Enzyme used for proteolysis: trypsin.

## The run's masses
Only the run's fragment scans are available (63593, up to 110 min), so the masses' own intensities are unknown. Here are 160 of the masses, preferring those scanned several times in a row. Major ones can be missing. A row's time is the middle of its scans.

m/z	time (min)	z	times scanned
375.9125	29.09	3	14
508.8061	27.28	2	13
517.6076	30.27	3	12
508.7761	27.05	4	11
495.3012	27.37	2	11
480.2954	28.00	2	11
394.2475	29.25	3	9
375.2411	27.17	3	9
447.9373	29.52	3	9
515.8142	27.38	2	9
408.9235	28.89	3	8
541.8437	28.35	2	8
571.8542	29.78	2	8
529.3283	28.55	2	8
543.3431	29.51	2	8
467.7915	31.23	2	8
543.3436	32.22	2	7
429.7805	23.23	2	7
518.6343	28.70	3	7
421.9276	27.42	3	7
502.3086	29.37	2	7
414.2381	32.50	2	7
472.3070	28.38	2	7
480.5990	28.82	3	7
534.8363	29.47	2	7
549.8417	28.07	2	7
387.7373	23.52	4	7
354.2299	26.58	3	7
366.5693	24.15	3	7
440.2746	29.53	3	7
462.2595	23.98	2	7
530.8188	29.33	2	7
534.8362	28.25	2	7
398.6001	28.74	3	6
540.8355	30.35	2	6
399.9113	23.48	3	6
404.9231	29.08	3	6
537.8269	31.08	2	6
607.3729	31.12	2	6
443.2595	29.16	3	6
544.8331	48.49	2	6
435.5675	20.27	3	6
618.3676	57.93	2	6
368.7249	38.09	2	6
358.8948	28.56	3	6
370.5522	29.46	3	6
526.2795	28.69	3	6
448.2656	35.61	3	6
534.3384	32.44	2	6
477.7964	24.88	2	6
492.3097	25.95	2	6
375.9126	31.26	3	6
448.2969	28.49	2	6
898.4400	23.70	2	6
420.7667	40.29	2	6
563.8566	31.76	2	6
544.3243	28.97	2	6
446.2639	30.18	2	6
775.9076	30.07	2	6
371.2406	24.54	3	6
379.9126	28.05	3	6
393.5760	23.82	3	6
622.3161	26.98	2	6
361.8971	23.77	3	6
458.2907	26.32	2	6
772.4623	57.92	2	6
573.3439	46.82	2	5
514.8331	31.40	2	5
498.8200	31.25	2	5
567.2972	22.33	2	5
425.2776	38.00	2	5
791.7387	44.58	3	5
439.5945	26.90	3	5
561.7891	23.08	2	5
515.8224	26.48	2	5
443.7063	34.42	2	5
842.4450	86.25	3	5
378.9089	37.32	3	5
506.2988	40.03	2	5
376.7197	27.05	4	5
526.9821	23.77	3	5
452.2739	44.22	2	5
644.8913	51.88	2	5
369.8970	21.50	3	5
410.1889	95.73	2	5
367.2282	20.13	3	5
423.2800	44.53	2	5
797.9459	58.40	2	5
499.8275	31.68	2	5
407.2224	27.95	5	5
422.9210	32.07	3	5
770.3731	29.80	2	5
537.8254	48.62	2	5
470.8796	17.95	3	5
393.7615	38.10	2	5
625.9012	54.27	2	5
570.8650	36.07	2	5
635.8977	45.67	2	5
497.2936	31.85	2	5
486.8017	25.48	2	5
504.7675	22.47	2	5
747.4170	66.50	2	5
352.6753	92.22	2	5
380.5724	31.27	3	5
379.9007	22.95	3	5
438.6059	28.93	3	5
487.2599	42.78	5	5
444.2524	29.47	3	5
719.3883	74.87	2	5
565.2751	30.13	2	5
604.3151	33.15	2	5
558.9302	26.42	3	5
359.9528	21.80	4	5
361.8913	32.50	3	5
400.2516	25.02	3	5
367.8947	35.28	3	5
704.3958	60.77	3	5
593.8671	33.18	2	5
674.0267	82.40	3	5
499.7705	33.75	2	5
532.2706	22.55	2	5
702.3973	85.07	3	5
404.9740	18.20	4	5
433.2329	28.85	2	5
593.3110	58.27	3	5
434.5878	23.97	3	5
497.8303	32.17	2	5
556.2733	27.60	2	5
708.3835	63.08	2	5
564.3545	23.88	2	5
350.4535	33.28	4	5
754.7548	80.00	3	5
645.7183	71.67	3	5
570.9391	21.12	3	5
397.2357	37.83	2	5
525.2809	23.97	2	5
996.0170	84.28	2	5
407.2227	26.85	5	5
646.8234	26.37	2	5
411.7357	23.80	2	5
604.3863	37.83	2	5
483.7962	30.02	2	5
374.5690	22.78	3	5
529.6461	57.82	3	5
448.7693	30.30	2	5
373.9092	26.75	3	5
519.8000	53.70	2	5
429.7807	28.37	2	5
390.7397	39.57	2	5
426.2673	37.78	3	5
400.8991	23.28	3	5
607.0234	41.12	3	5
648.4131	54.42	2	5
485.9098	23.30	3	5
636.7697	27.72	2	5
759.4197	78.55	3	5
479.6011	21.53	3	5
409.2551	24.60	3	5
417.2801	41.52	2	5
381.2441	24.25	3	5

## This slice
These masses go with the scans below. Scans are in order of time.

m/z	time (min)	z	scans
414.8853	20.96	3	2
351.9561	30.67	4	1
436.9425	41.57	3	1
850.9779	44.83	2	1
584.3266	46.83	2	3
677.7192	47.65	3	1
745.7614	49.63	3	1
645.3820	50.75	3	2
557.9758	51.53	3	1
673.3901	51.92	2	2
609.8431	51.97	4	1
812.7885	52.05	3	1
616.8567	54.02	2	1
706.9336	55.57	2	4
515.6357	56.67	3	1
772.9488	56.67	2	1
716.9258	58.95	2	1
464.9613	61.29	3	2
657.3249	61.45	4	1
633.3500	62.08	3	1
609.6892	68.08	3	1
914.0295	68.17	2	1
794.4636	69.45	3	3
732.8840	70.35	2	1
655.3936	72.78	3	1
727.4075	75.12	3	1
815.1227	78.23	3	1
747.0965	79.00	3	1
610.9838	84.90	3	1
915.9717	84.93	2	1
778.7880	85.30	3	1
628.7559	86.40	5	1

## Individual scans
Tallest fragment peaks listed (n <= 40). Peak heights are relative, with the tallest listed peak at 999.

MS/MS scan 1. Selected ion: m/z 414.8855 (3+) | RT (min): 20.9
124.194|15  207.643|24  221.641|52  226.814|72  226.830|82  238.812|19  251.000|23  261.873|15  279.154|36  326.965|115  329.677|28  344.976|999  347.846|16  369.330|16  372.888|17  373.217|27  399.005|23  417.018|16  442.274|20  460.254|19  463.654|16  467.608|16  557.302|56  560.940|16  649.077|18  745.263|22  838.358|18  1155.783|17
Plausible peptides: {"(+304.21)-HDEPSPTR": "90%"}
Peaks accounted for: 221.64 (b1++) | 279.15 (b2++) | 373.22 (y3+) | 442.27 (b1+) | 460.25 (y4+) | 557.30 (b2+)

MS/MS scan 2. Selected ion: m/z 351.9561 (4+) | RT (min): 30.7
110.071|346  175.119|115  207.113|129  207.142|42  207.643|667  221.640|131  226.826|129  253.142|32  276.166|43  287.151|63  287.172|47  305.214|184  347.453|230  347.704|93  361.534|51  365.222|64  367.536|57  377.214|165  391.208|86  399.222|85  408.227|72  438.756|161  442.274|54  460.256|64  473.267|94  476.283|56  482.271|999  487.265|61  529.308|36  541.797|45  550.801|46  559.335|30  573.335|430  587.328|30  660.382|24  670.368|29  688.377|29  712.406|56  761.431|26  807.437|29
Plausible peptides: {"(+304.21)-HSFRPVTTR": "99%"}
Peaks accounted for: 110.07 (immonium H) | 175.12 (y1+) | 221.64 (b1++) | 276.17 (y2+) | 287.17 (y5++) | 305.21 (cleaved tag) | 347.45 (p-H2O++++) | 347.70 (p-H2O++++ M+1) | 365.22 (y6++) | 377.21 (y3+) | 391.21 (internal-SFR) | 399.22 (internal-PVTT) | 408.23 (b4-NH3++) | 438.76 (y7++) | 442.27 (b1+) | 473.27 (y8-H2O++) | 476.28 (y4+) | 482.27 (y8++) | 529.31 (b2+) | 573.34 (y5+) | 712.41 (y6-NH3+)

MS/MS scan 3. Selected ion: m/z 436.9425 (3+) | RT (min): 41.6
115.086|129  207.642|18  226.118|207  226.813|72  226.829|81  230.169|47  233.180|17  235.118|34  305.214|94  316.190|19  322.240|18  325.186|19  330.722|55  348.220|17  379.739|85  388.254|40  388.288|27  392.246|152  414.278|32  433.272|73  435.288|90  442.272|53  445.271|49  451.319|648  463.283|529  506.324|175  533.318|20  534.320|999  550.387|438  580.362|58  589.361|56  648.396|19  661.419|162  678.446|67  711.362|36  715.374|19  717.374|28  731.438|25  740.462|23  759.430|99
Plausible peptides: {"(+304.21)-SAAPQVK(+304.21)": "99%"}
Peaks accounted for: 226.12 (internal-PQ) | 305.21 (cleaved tag) | 325.19 (internal-PQV) | 379.74 (y4-NH3++) | 388.25 (y4++) | 392.25 (b1+) | 435.29 (a2+) | 445.27 (b2-H2O+) | 451.32 (y1+) | 463.28 (b2+) | 506.32 (a3+) | 534.32 (b3+) | 550.39 (y2+) | 661.42 (y3-NH3+) | 678.45 (y3+) | 731.44 (a5+) | 759.43 (b5+)

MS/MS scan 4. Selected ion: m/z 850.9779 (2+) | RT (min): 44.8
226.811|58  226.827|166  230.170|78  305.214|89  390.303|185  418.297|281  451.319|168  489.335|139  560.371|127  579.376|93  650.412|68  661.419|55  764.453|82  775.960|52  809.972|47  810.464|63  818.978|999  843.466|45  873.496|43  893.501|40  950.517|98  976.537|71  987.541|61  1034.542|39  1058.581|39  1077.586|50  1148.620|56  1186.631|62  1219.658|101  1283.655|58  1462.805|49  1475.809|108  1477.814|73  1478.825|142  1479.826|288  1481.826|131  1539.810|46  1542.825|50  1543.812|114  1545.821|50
Plausible peptides: {"(+304.21)-IAATM(+15.99)ENAQK(+304.21)": "99%"}
Peaks accounted for: 305.21 (cleaved tag) | 390.30 (a1+) | 418.30 (b1+) | 451.32 (y1+) | 489.34 (b2+) | 560.37 (b3+) | 579.38 (y2+) | 650.41 (y3+) | 661.42 (b4+) | 764.45 (y4+) | 818.98 (p-CH4SO++) | 873.50 (b6-CH4SO+) | 893.50 (y5+) | 976.54 (y6-CH4SO+) | 987.54 (b7-CH4SO+) | 1058.58 (b8-CH4SO+) | 1077.59 (y7-CH4SO+) | 1148.62 (y8-CH4SO+) | 1186.63 (b9-CH4SO+) | 1219.66 (y9-CH4SO+) | 1283.66 (y9+)

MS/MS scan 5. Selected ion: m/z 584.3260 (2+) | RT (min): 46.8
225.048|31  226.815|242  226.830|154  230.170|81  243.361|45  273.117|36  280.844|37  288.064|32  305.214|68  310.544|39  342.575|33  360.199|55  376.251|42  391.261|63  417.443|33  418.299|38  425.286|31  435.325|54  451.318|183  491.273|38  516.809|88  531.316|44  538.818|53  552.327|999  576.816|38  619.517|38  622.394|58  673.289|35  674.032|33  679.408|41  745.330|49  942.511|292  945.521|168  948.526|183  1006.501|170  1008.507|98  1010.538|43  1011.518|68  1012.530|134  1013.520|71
Plausible peptides: none found

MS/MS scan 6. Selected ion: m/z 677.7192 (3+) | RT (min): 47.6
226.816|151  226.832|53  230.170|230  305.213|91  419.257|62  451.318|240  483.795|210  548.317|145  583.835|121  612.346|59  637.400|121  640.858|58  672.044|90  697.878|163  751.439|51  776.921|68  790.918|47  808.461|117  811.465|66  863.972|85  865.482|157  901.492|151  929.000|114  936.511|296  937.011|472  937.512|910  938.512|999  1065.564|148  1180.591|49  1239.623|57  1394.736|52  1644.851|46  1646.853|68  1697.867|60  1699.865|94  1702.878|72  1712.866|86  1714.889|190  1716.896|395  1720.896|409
Plausible peptides: {"(+304.21)-NK(+304.21)DEAGGNWK(+304.21)": "99%"}
Peaks accounted for: 305.21 (cleaved tag) | 419.26 (b1+) | 451.32 (y1+) | 483.80 (b3++) | 548.32 (b4++) | 583.84 (b5++) | 612.35 (b6++) | 637.40 (y2+) | 640.86 (b7++) | 672.04 (p-NH3+++) | 697.88 (b8++) | 751.44 (y3+) | 790.92 (b9++) | 808.46 (y4+) | 865.48 (y5+) | 936.51 (y6+) | 1065.56 (y7+) | 1180.59 (y8+) | 1394.74 (b8+)

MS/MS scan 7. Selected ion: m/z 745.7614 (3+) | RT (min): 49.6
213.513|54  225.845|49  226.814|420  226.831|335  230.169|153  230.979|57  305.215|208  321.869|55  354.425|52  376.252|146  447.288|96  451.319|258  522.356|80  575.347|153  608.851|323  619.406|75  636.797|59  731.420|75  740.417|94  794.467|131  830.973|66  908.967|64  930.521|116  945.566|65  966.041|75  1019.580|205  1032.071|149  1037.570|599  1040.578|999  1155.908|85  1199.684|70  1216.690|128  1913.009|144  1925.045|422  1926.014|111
Plausible peptides: {"(+304.21)-AAQSGLLRDPQNASAK(+304.21)": "99%"}
Peaks accounted for: 305.22 (cleaved tag) | 376.25 (b1+) | 447.29 (b2+) | 451.32 (y1+) | 522.36 (y2+) | 575.35 (b3+) | 608.85 (b9++) | 794.47 (y5+) | 830.97 (y13++) | 930.52 (y15++) | 945.57 (b7+) | 1019.58 (y7+) | 1216.69 (b9+)

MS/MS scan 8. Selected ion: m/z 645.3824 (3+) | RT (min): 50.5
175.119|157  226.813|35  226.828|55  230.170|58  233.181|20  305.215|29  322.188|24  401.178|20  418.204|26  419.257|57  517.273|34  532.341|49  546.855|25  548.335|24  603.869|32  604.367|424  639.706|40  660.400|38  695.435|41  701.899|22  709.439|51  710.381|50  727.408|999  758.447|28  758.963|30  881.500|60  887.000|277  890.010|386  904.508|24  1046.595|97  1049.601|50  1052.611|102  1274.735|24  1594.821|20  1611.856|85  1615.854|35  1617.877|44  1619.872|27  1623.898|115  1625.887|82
Plausible peptides: {"(+304.21)-NLQK(+304.21)DPIVQDR": "99%"}
Peaks accounted for: 175.12 (y1+) | 305.22 (cleaved tag) | 401.18 (y3-NH3+) | 418.20 (y3+) | 419.26 (b1+) | 517.27 (y4+) | 532.34 (b2+) | 546.86 (b4++) | 548.34 (internal-K(+304.21)D) | 604.37 (b5++) | 639.71 (p-NH3+++) | 660.40 (b3+) | 701.90 (y9++) | 709.44 (b7++) | 710.38 (y6-NH3+) | 727.41 (y6+) | 758.45 (y10++) | 758.96 (b8++) | 1274.74 (y8+)

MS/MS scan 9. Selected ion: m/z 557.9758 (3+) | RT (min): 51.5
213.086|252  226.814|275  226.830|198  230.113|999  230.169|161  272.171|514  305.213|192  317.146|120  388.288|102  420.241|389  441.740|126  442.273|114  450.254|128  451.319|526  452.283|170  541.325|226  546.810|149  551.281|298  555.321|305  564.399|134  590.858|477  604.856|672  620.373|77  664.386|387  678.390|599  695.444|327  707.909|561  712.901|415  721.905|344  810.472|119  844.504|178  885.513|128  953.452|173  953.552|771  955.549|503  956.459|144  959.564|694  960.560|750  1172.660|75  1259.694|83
Plausible peptides: {"(+304.21)-HEATRPLVFSPN": "99%"}
Peaks accounted for: 213.09 (y2-NH3+) | 230.11 (y2+) | 305.21 (cleaved tag) | 317.15 (y3+) | 441.74 (b5-NH3++) | 442.27 (b1+) | 450.25 (b5++) | 546.81 (b7-NH3++) | 555.32 (b7++) | 604.86 (b8++) | 678.39 (b9++) | 712.90 (b10-H2O++) | 721.91 (b10++)

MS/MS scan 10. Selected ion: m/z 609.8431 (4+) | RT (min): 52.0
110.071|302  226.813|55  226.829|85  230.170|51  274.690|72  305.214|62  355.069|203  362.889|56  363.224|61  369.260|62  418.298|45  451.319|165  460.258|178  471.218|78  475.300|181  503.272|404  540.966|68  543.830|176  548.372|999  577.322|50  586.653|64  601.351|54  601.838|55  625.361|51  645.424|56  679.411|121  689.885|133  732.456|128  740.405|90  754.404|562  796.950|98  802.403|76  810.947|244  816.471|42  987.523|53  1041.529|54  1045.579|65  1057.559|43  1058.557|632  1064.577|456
Plausible peptides: {"(+304.21)-K(+304.21)PDHYEEIHMPK(+304.21)": "99%"}
Peaks accounted for: 110.07 (immonium H) | 274.69 (y2++) | 305.21 (cleaved tag) | 362.89 (b4+++) | 363.22 (b4+++ M+1) | 369.26 (b1++) | 451.32 (y1+) | 460.26 (b6+++) | 475.30 (b3++) | 503.27 (b7+++) | 540.97 (b8+++) | 543.83 (b4++) | 548.37 (y2+) | 586.65 (b9+++) | 625.36 (b5++) | 679.41 (y3+) | 689.89 (b6++) | 754.40 (b7++) | 810.95 (b8++) | 816.47 (y4+)

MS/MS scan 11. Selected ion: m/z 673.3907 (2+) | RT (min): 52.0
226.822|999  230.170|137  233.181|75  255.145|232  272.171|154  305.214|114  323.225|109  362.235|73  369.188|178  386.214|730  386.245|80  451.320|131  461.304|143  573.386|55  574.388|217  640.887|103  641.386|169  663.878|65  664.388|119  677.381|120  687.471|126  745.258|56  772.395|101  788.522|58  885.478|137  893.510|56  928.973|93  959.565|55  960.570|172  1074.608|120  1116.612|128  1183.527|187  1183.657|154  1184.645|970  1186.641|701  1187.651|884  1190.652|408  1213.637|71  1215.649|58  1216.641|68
Plausible peptides: {"(+304.21)-GVILTGDNPR": "99%"}
Peaks accounted for: 255.15 (y2-NH3+) | 272.17 (y2+) | 305.21 (cleaved tag) | 362.24 (b1+) | 369.19 (y3-NH3+) | 386.21 (y3+) | 461.30 (b2+) | 574.39 (b3+) | 664.39 (p-H2O++) | 687.47 (b4+) | 772.40 (y7+) | 788.52 (b5+) | 885.48 (y8+) | 960.57 (b7+) | 1074.61 (b8+)

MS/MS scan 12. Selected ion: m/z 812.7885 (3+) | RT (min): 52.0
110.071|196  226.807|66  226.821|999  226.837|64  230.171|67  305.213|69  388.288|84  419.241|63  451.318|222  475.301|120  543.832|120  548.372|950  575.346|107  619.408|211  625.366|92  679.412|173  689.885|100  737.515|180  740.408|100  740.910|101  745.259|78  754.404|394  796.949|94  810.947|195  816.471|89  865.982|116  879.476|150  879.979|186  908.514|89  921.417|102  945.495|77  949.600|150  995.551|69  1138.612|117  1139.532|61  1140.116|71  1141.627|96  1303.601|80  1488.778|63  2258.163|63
The same neutral mass as scan 10, at another charge and at about the same time. The peaks in common include scan 10's b5++, b6++, b7++, b8++, y1+, y2+, y3+ and y4+.
Plausible peptides: {"(+304.21)-K(+304.21)PDHYEEIHMPK(+304.21)": "99%"}
Peaks accounted for: 110.07 (immonium H) | 305.21 (cleaved tag) | 451.32 (y1+) | 475.30 (b3++) | 543.83 (b4++) | 548.37 (y2+) | 625.37 (b5++) | 679.41 (y3+) | 689.89 (b6++) | 737.52 (b1+) | 754.40 (b7++) | 810.95 (b8++) | 816.47 (y4+) | 879.48 (b9++) | 879.98 (b9++ M+1) | 949.60 (b3+)

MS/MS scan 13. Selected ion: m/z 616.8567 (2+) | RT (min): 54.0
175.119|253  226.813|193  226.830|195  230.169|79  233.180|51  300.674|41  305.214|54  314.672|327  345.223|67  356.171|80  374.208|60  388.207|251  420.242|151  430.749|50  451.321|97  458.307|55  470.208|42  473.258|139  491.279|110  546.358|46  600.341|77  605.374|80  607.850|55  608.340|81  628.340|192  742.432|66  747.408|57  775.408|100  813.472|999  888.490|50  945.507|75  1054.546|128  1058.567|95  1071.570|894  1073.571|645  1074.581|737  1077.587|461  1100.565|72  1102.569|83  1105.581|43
Plausible peptides: {"(+304.21)-DAHFIGLR": "99%"}
Peaks accounted for: 175.12 (y1+) | 305.21 (cleaved tag) | 345.22 (y3+) | 356.17 (internal-AHF) | 388.21 (b4++) | 420.24 (b1+) | 458.31 (y4+) | 473.26 (b6++) | 491.28 (b2+) | 600.34 (a3+) | 605.37 (y5+) | 607.85 (p-H2O++) | 608.34 (p-NH3++) | 628.34 (b3+) | 742.43 (y6+) | 747.41 (a4+) | 775.41 (b4+) | 813.47 (y7+) | 888.49 (b5+) | 945.51 (b6+)

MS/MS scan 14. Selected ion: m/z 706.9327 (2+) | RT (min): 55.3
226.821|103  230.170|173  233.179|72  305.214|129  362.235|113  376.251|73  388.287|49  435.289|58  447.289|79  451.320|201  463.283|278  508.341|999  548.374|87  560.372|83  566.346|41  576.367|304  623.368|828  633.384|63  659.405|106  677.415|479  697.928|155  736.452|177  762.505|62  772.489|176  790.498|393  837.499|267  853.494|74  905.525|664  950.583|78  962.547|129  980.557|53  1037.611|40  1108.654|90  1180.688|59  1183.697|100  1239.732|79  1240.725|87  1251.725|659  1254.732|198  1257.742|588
Plausible peptides: {"(+304.21)-AAISSIDK(+304.21)": "90%"}
Peaks accounted for: 305.21 (cleaved tag) | 376.25 (b1+) | 447.29 (b2+) | 451.32 (y1+) | 560.37 (b3+) | 566.35 (y2+) | 697.93 (p-H2O++) | 853.49 (y5+) | 962.55 (b7+) | 1037.61 (y7+)

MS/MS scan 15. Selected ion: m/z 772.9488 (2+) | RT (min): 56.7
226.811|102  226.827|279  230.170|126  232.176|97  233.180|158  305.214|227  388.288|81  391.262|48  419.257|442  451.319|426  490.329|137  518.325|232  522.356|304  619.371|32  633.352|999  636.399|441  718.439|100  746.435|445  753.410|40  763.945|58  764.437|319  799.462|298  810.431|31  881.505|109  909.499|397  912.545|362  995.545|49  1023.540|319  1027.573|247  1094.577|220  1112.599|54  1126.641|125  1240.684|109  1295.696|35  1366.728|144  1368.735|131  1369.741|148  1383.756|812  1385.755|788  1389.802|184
Plausible peptides: {"(+304.21)-NVDLYNAK(+304.21)": "99%"}
Peaks accounted for: 305.21 (cleaved tag) | 391.26 (a1+) | 419.26 (b1+) | 451.32 (y1+) | 490.33 (a2+) | 518.33 (b2+) | 522.36 (y2+) | 619.37 (y3-NH3+) | 633.35 (b3+) | 636.40 (y3+) | 718.44 (a4+) | 746.44 (b4+) | 763.95 (p-H2O++) | 764.44 (p-NH3++) | 799.46 (y4+) | 881.51 (a5+) | 909.50 (b5+) | 912.55 (y5+) | 995.55 (a6+) | 1023.54 (b6+) | 1027.57 (y6+) | 1094.58 (b7+) | 1126.64 (y7+)

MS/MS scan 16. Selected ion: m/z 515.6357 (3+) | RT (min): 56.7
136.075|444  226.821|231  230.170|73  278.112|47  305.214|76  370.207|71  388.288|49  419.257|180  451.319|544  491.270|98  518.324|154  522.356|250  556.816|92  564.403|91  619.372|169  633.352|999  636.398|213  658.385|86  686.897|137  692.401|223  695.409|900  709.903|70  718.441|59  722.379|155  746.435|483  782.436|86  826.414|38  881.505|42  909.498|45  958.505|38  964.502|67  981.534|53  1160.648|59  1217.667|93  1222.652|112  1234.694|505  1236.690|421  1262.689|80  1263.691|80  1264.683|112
Same neutral mass as scan 15, in a different charge state and at about the same time. Shared peaks include scan 15's b1+, b2+, b3+, b4+, b5+, y1+, y2+ and y3+.
Plausible peptides: {"(+304.21)-NVDLYNAK(+304.21)": "99%"}
Peaks accounted for: 136.08 (immonium Y) | 278.11 (internal-YN) | 305.21 (cleaved tag) | 419.26 (b1+) | 451.32 (y1+) | 518.32 (b2+) | 522.36 (y2+) | 619.37 (y3-NH3+) | 633.35 (b3+) | 636.40 (y3+) | 718.44 (a4+) | 746.44 (b4+) | 782.44 (y4-NH3+) | 881.51 (a5+) | 909.50 (b5+)

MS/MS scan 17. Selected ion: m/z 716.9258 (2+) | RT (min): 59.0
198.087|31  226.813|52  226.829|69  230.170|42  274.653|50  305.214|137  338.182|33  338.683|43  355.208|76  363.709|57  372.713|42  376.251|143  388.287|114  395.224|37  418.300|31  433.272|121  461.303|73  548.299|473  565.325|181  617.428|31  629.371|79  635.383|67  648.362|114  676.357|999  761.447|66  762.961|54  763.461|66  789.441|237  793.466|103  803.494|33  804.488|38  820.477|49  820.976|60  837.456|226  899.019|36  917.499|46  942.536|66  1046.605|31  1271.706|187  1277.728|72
Plausible peptides: {"(+304.21)-LVATDQNLVR": "30%", "anything else": "70%"}
Peaks accounted for: 305.21 (cleaved tag) | 418.30 (b1+) | 629.37 (y5+) | 804.49 (b5+)

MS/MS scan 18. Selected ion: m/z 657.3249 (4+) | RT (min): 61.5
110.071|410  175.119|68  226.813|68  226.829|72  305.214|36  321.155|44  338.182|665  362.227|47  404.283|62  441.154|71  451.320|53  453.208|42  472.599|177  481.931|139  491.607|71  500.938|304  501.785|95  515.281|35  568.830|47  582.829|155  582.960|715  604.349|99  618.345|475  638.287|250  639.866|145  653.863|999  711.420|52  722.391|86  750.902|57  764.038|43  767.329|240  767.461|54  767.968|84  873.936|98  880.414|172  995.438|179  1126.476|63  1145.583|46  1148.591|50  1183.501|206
Plausible peptides: {"(+304.21)-VYRPSAWAAHGMDIEGQDYR": "99%"}
Peaks accounted for: 110.07 (immonium H) | 175.12 (y1+) | 305.21 (cleaved tag) | 321.16 (y2-NH3+) | 338.18 (y2+) | 362.23 (b3++) | 404.28 (b1+) | 441.15 (internal-HGMD) | 453.21 (y3+) | 481.93 (b10+++) | 500.94 (b11+++) | 582.83 (b7++) | 582.96 (b13+++) | 618.35 (b8++) | 638.29 (y5+) | 653.86 (b9++) | 722.39 (b10++) | 750.90 (b11++) | 767.33 (y6+) | 873.94 (b13++) | 880.41 (y7+) | 995.44 (y8+) | 1126.48 (y9+) | 1183.50 (y10+)

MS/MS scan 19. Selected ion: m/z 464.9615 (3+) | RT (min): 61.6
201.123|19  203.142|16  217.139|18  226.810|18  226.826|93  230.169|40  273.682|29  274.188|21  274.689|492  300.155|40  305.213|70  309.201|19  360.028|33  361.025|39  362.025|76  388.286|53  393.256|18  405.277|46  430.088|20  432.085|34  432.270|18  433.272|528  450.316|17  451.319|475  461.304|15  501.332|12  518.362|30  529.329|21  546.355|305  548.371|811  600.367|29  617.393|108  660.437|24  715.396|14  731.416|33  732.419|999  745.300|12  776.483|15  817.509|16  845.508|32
Plausible peptides: {"(+304.21)-QLADLPK(+304.21)": "99%"}
Peaks accounted for: 274.69 (y2++) | 300.16 (internal-LAD) | 305.21 (cleaved tag) | 405.28 (a1+) | 433.27 (b1+) | 451.32 (y1+) | 518.36 (a2+) | 529.33 (b2-NH3+) | 546.36 (b2+) | 548.37 (y2+) | 600.37 (b3-NH3+) | 617.39 (b3+) | 715.40 (b4-NH3+) | 732.42 (b4+) | 776.48 (y4+) | 817.51 (a5+) | 845.51 (b5+)

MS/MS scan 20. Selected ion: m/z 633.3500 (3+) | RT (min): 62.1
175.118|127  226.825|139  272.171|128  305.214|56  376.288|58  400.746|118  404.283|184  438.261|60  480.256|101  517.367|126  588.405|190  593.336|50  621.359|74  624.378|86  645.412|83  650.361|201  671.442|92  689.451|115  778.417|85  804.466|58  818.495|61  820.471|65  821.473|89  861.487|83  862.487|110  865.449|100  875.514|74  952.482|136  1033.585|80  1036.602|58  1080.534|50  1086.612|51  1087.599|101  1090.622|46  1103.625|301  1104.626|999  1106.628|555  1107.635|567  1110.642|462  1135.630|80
Plausible peptides: {"(+304.21)-VLATEGASSQGLAAYR": "99%"}
Peaks accounted for: 175.12 (y1+) | 305.21 (cleaved tag) | 376.29 (a1+) | 404.28 (b1+) | 480.26 (y4+) | 517.37 (b2+) | 588.41 (b3+) | 593.34 (y5+) | 650.36 (y6+) | 671.44 (b4-H2O+) | 689.45 (b4+) | 778.42 (y7+) | 818.50 (b5+) | 865.45 (y8+) | 875.51 (b6+) | 952.48 (y9+) | 1033.59 (b8+) | 1080.53 (y11+)

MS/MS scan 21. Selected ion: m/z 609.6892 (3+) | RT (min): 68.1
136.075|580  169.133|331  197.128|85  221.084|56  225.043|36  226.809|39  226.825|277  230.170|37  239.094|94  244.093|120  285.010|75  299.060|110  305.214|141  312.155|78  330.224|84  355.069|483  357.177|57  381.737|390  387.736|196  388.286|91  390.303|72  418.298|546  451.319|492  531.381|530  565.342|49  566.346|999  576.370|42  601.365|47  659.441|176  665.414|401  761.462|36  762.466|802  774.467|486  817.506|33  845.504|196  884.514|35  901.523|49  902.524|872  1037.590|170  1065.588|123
Plausible peptides: {"(+304.21)-LIQDAGYPVDK(+304.21)": "99%"}
Peaks accounted for: 136.08 (immonium Y) | 169.13 (internal-PV-CO) | 197.13 (internal-PV) | 244.09 (internal-QD) | 305.21 (cleaved tag) | 312.16 (internal-PVD) | 357.18 (internal-IQD) | 381.74 (y4++) | 390.30 (a1+) | 418.30 (b1+) | 451.32 (y1+) | 531.38 (b2+) | 566.35 (y2+) | 659.44 (b3+) | 665.41 (y3+) | 762.47 (y4+) | 774.47 (b4+) | 817.51 (a5+) | 845.50 (b5+) | 884.51 (b6-H2O+) | 902.52 (b6+) | 1037.59 (a7+) | 1065.59 (b7+)

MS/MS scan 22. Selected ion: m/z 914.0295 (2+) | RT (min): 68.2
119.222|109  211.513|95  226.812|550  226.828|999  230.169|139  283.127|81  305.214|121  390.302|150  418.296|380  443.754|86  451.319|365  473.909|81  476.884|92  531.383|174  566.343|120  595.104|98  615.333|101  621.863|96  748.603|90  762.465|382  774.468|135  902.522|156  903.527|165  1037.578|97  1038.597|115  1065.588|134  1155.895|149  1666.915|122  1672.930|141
The same neutral mass as scan 21, at another charge and at about the same time. Recurring here: that scan's b1+, b2+, b4+, b6+, b7+, y1+, y2+ and y4+.
Plausible peptides: {"(+304.21)-LIQDAGYPVDK(+304.21)": "99%"}
Peaks accounted for: 305.21 (cleaved tag) | 390.30 (a1+) | 418.30 (b1+) | 451.32 (y1+) | 531.38 (b2+) | 566.34 (y2+) | 762.47 (y4+) | 774.47 (b4+) | 902.52 (b6+) | 903.53 (b6+ M+1) | 1065.59 (b7+)

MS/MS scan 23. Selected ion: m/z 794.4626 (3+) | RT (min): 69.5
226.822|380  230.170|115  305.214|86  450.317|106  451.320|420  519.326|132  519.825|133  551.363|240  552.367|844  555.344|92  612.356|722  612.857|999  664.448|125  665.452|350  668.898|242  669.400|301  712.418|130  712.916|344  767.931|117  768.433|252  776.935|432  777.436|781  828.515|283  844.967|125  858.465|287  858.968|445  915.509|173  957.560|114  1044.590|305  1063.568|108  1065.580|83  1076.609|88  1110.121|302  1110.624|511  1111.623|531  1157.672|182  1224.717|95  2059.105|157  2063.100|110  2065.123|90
Plausible peptides: {"(+304.21)-TK(+304.21)AEADISEYITK(+304.21)": "99%"}
Peaks accounted for: 305.21 (cleaved tag) | 451.32 (y1+) | 519.83 (b4++) | 552.37 (y2+) | 555.34 (b5++) | 612.86 (b6++) | 665.45 (y3+) | 669.40 (b7++) | 712.92 (b8++) | 768.43 (b9-H2O++) | 777.44 (b9++) | 828.52 (y4+) | 858.97 (b10++) | 915.51 (b11++) | 957.56 (y5+) | 1044.59 (y6+) | 1157.67 (y7+) | 1224.72 (b6+)

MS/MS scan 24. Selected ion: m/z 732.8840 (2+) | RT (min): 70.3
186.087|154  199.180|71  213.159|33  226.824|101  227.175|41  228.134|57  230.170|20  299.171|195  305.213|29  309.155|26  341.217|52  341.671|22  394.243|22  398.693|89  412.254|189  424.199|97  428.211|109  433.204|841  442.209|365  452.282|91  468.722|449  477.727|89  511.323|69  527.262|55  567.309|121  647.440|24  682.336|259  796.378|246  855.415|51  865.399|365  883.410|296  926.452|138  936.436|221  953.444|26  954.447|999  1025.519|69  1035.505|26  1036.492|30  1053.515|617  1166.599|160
Plausible peptides: unknown

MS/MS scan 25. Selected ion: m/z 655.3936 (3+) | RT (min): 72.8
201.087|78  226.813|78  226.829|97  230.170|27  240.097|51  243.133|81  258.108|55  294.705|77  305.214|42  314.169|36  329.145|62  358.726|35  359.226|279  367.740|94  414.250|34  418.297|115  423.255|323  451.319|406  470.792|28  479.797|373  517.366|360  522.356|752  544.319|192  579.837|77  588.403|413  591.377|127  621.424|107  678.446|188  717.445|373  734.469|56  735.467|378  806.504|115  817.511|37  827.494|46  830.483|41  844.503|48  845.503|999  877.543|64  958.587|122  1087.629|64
Plausible peptides: {"(+304.21)-LVAEQIEAAGGVAK(+304.21)": "99%"}
Peaks accounted for: 201.09 (internal-AE) | 240.10 (internal-EQ-H2O) | 243.13 (internal-IE) | 258.11 (internal-EQ) | 305.21 (cleaved tag) | 314.17 (internal-IEA) | 329.15 (internal-AEQ) | 418.30 (b1+) | 451.32 (y1+) | 517.37 (b2+) | 522.36 (y2+) | 588.40 (b3+) | 621.42 (y3+) | 678.45 (y4+) | 717.45 (b4+) | 735.47 (y5+) | 806.50 (y6+) | 817.51 (a5+) | 827.49 (b5-H2O+) | 845.50 (b5+) | 877.54 (y7+) | 958.59 (b6+) | 1087.63 (b7+)

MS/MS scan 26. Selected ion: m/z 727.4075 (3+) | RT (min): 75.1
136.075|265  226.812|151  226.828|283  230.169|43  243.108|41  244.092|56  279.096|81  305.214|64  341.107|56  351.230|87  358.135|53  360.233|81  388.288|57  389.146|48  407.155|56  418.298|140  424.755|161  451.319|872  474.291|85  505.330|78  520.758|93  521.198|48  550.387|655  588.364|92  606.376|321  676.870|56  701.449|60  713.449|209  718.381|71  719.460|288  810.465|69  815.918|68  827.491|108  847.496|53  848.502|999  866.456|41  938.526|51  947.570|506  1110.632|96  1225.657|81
Plausible peptides: {"(+304.21)-ISTIEVYDQNYVK(+304.21)": "99%"}
Peaks accounted for: 136.08 (immonium Y) | 243.11 (internal-QN) | 244.09 (internal-DQ) | 279.10 (internal-YD) | 305.21 (cleaved tag) | 358.14 (internal-DQN) | 407.16 (internal-YDQ) | 418.30 (b1+) | 451.32 (y1+) | 505.33 (b2+) | 521.20 (internal-YDQN) | 550.39 (y2+) | 588.36 (b3-H2O+) | 606.38 (b3+) | 701.45 (b4-H2O+) | 713.45 (y3+) | 719.46 (b4+) | 810.47 (y4-NH3+) | 827.49 (y4+) | 848.50 (b5+) | 938.53 (y5-NH3+) | 947.57 (b6+) | 1110.63 (b7+) | 1225.66 (b8+)

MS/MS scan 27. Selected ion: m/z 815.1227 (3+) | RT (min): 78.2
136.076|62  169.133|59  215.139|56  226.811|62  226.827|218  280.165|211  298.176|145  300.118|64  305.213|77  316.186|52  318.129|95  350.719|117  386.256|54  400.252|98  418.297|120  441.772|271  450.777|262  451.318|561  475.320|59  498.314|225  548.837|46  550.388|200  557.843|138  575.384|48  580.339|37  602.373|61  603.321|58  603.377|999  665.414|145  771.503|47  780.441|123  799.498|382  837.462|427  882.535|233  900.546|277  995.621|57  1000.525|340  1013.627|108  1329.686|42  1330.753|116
Plausible peptides: {"(+304.21)-IGQPVTITTDIYGDDVK(+304.21)": "99%"}
Peaks accounted for: 136.08 (immonium Y) | 215.14 (internal-TI) | 280.17 (internal-PVT-H2O) | 298.18 (internal-PVT) | 300.12 (internal-TTD-H2O) | 305.21 (cleaved tag) | 316.19 (internal-TIT) | 318.13 (internal-TTD) | 418.30 (b1+) | 451.32 (y1+) | 475.32 (b2+) | 550.39 (y2+) | 575.38 (a3+) | 603.38 (b3+) | 665.41 (y3+) | 771.50 (a5+) | 780.44 (y4+) | 799.50 (b5+) | 837.46 (y5+) | 882.54 (b6-H2O+) | 900.55 (b6+) | 995.62 (b7-H2O+) | 1000.53 (y6+) | 1013.63 (b7+) | 1329.69 (y9+) | 1330.75 (b10+)

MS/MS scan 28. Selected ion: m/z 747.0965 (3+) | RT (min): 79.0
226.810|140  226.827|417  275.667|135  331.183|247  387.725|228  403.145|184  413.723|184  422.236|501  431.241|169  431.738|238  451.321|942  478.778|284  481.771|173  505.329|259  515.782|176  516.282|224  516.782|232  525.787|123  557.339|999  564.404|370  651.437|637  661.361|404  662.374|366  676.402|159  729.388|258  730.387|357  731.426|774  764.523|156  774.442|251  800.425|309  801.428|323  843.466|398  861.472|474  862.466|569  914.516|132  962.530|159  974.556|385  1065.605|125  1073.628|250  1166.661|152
Plausible peptides: {"(+304.21)-NNQLSLVTGEDLSLK(+304.21)": "99%"}
Peaks accounted for: 403.15 (internal-TGED) | 451.32 (y1+) | 564.40 (y2+) | 651.44 (y3+) | 661.36 (b3+) | 764.52 (y4+) | 774.44 (b4+) | 843.47 (b5-H2O+) | 861.47 (b5+) | 974.56 (b6+) | 1065.61 (y7+) | 1073.63 (b7+) | 1166.66 (y8+)

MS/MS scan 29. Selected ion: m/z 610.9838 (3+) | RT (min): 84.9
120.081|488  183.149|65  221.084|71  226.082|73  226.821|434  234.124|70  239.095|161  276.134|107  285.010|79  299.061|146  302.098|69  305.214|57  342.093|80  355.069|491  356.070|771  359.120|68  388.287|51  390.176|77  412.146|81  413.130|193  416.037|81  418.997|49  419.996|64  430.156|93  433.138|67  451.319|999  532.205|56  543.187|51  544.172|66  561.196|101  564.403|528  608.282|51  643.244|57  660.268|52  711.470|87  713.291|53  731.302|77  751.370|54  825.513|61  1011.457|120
Plausible peptides: {"QDDAMVAFQNFIK(+304.21)": "99%"}
Peaks accounted for: 120.08 (immonium F) | 226.08 (b2-H2O+) | 276.13 (internal-FQ) | 302.10 (internal-DDA) | 305.21 (cleaved tag) | 342.09 (b3-NH3+) | 359.12 (b3+) | 390.18 (internal-FQN) | 412.15 (b4-H2O+) | 413.13 (b4-NH3+) | 430.16 (b4+) | 433.14 (internal-DDAM) | 451.32 (y1+) | 543.19 (b5-H2O+) | 544.17 (b5-NH3+) | 561.20 (b5+) | 564.40 (y2+) | 643.24 (b6-NH3+) | 660.27 (b6+) | 711.47 (y3+) | 713.29 (b7-H2O+) | 731.30 (b7+) | 825.51 (y4+)

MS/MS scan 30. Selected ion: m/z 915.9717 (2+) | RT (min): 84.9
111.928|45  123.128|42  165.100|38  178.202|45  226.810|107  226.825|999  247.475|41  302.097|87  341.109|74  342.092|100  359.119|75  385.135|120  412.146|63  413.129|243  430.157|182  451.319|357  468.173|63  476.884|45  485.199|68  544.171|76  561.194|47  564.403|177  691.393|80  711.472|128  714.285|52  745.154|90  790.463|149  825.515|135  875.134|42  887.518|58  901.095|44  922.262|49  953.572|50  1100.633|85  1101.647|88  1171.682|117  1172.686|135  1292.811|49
Same neutral mass as scan 29, in a different charge state and at about the same time. Shared peaks include scan 29's b3+, b4+, b5+, y1+, y2+, y3+ and y4+.
Plausible peptides: {"QDDAMVAFQNFIK(+304.21)": "99%"}
Peaks accounted for: 302.10 (internal-DDA) | 341.11 (b3-H2O+) | 342.09 (b3-NH3+) | 359.12 (b3+) | 412.15 (b4-H2O+) | 413.13 (b4-NH3+) | 430.16 (b4+) | 451.32 (y1+) | 544.17 (b5-NH3+) | 561.19 (b5+) | 564.40 (y2+) | 711.47 (y3+) | 825.52 (y4+) | 953.57 (y5+) | 1100.63 (y6+) | 1171.68 (y7+) | 1172.69 (y7+ M+1)

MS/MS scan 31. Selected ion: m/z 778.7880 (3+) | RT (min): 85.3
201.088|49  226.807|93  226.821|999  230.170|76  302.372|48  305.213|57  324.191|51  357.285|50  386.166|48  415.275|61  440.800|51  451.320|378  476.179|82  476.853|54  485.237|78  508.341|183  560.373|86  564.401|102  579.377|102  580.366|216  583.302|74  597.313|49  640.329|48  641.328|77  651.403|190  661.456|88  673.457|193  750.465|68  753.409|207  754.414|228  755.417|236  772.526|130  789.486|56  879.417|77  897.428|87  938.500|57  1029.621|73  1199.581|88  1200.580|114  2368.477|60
Plausible peptides: {"(+304.21)-VGVIVGAEQQVAEVAQ(+0.98)K(+304.21)": "98%"}
Peaks accounted for: 305.21 (cleaved tag) | 386.17 (internal-EQQ) | 451.32 (y1+) | 485.24 (internal-EQQV) | 560.37 (b3+) | 580.37 (y2+) | 651.40 (y3+) | 673.46 (b4+) | 750.47 (y4+) | 753.41 (y11++) | 772.53 (b5+) | 1029.62 (b8+)

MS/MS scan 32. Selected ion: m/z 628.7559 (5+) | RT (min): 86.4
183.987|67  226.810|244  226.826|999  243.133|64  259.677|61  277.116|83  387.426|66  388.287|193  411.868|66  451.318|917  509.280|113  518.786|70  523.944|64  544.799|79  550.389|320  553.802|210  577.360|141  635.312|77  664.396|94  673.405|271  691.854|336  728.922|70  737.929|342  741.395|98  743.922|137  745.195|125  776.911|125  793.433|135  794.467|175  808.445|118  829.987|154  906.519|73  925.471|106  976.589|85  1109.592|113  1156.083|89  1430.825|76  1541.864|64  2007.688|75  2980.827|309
Plausible peptides: {"SGK(+304.21)SELEAFEVALENVRPTVEVK(+304.21)": "99%"}
Peaks accounted for: 243.13 (internal-EL) | 277.12 (internal-FE) | 451.32 (y1+) | 509.28 (b7-H2O++) | 544.80 (b8-H2O++) | 550.39 (y2+) | 553.80 (b8++) | 577.36 (b3+) | 664.40 (b4+) | 673.41 (y9++) | 691.85 (b10++) | 728.92 (y10-H2O++) | 737.93 (y10++) | 741.40 (b11++) | 776.91 (b12++) | 793.43 (b5+) | 794.47 (y11++) | 829.99 (y12++) | 906.52 (b6+) | 976.59 (y6+)

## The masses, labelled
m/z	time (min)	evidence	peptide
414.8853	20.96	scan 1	(+304.21)-HDEPSPTR
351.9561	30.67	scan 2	(+304.21)-HSFRPVTTR
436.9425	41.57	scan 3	(+304.21)-SAAPQVK(+304.21)
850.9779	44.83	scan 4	(+304.21)-IAATM(+15.99)ENAQK(+304.21)
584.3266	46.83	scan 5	unlabelled
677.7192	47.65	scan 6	(+304.21)-NK(+304.21)DEAGGNWK(+304.21)
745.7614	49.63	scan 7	(+304.21)-AAQSGLLRDPQNASAK(+304.21)
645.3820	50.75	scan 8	(+304.21)-NLQK(+304.21)DPIVQDR
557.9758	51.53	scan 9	(+304.21)-HEATRPLVFSPN
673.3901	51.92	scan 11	(+304.21)-GVILTGDNPR
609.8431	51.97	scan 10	(+304.21)-K(+304.21)PDHYEEIHMPK(+304.21)
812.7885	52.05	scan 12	(+304.21)-K(+304.21)PDHYEEIHMPK(+304.21)
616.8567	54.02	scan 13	(+304.21)-DAHFIGLR
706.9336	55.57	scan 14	(+304.21)-AAISSIDK(+304.21)
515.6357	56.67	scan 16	(+304.21)-NVDLYNAK(+304.21)
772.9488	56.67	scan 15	(+304.21)-NVDLYNAK(+304.21)
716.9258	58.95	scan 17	(+304.21)-LVATDQNLVR (only a guess)
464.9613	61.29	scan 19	(+304.21)-QLADLPK(+304.21)
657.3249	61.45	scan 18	(+304.21)-VYRPSAWAAHGMDIEGQDYR
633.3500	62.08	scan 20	(+304.21)-VLATEGASSQGLAAYR
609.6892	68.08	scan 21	(+304.21)-LIQDAGYPVDK(+304.21)
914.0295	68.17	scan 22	(+304.21)-LIQDAGYPVDK(+304.21)
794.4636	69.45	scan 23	(+304.21)-TK(+304.21)AEADISEYITK(+304.21)
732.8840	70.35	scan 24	unlabelled
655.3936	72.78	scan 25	(+304.21)-LVAEQIEAAGGVAK(+304.21)
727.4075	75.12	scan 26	(+304.21)-ISTIEVYDQNYVK(+304.21)
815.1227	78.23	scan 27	(+304.21)-IGQPVTITTDIYGDDVK(+304.21)
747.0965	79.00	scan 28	(+304.21)-NNQLSLVTGEDLSLK(+304.21)
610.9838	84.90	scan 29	QDDAMVAFQNFIK(+304.21)
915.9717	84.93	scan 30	QDDAMVAFQNFIK(+304.21)
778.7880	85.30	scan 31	(+304.21)-VGVIVGAEQQVAEVAQ(+0.98)K(+304.21)
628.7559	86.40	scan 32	SGK(+304.21)SELEAFEVALENVRPTVEVK(+304.21)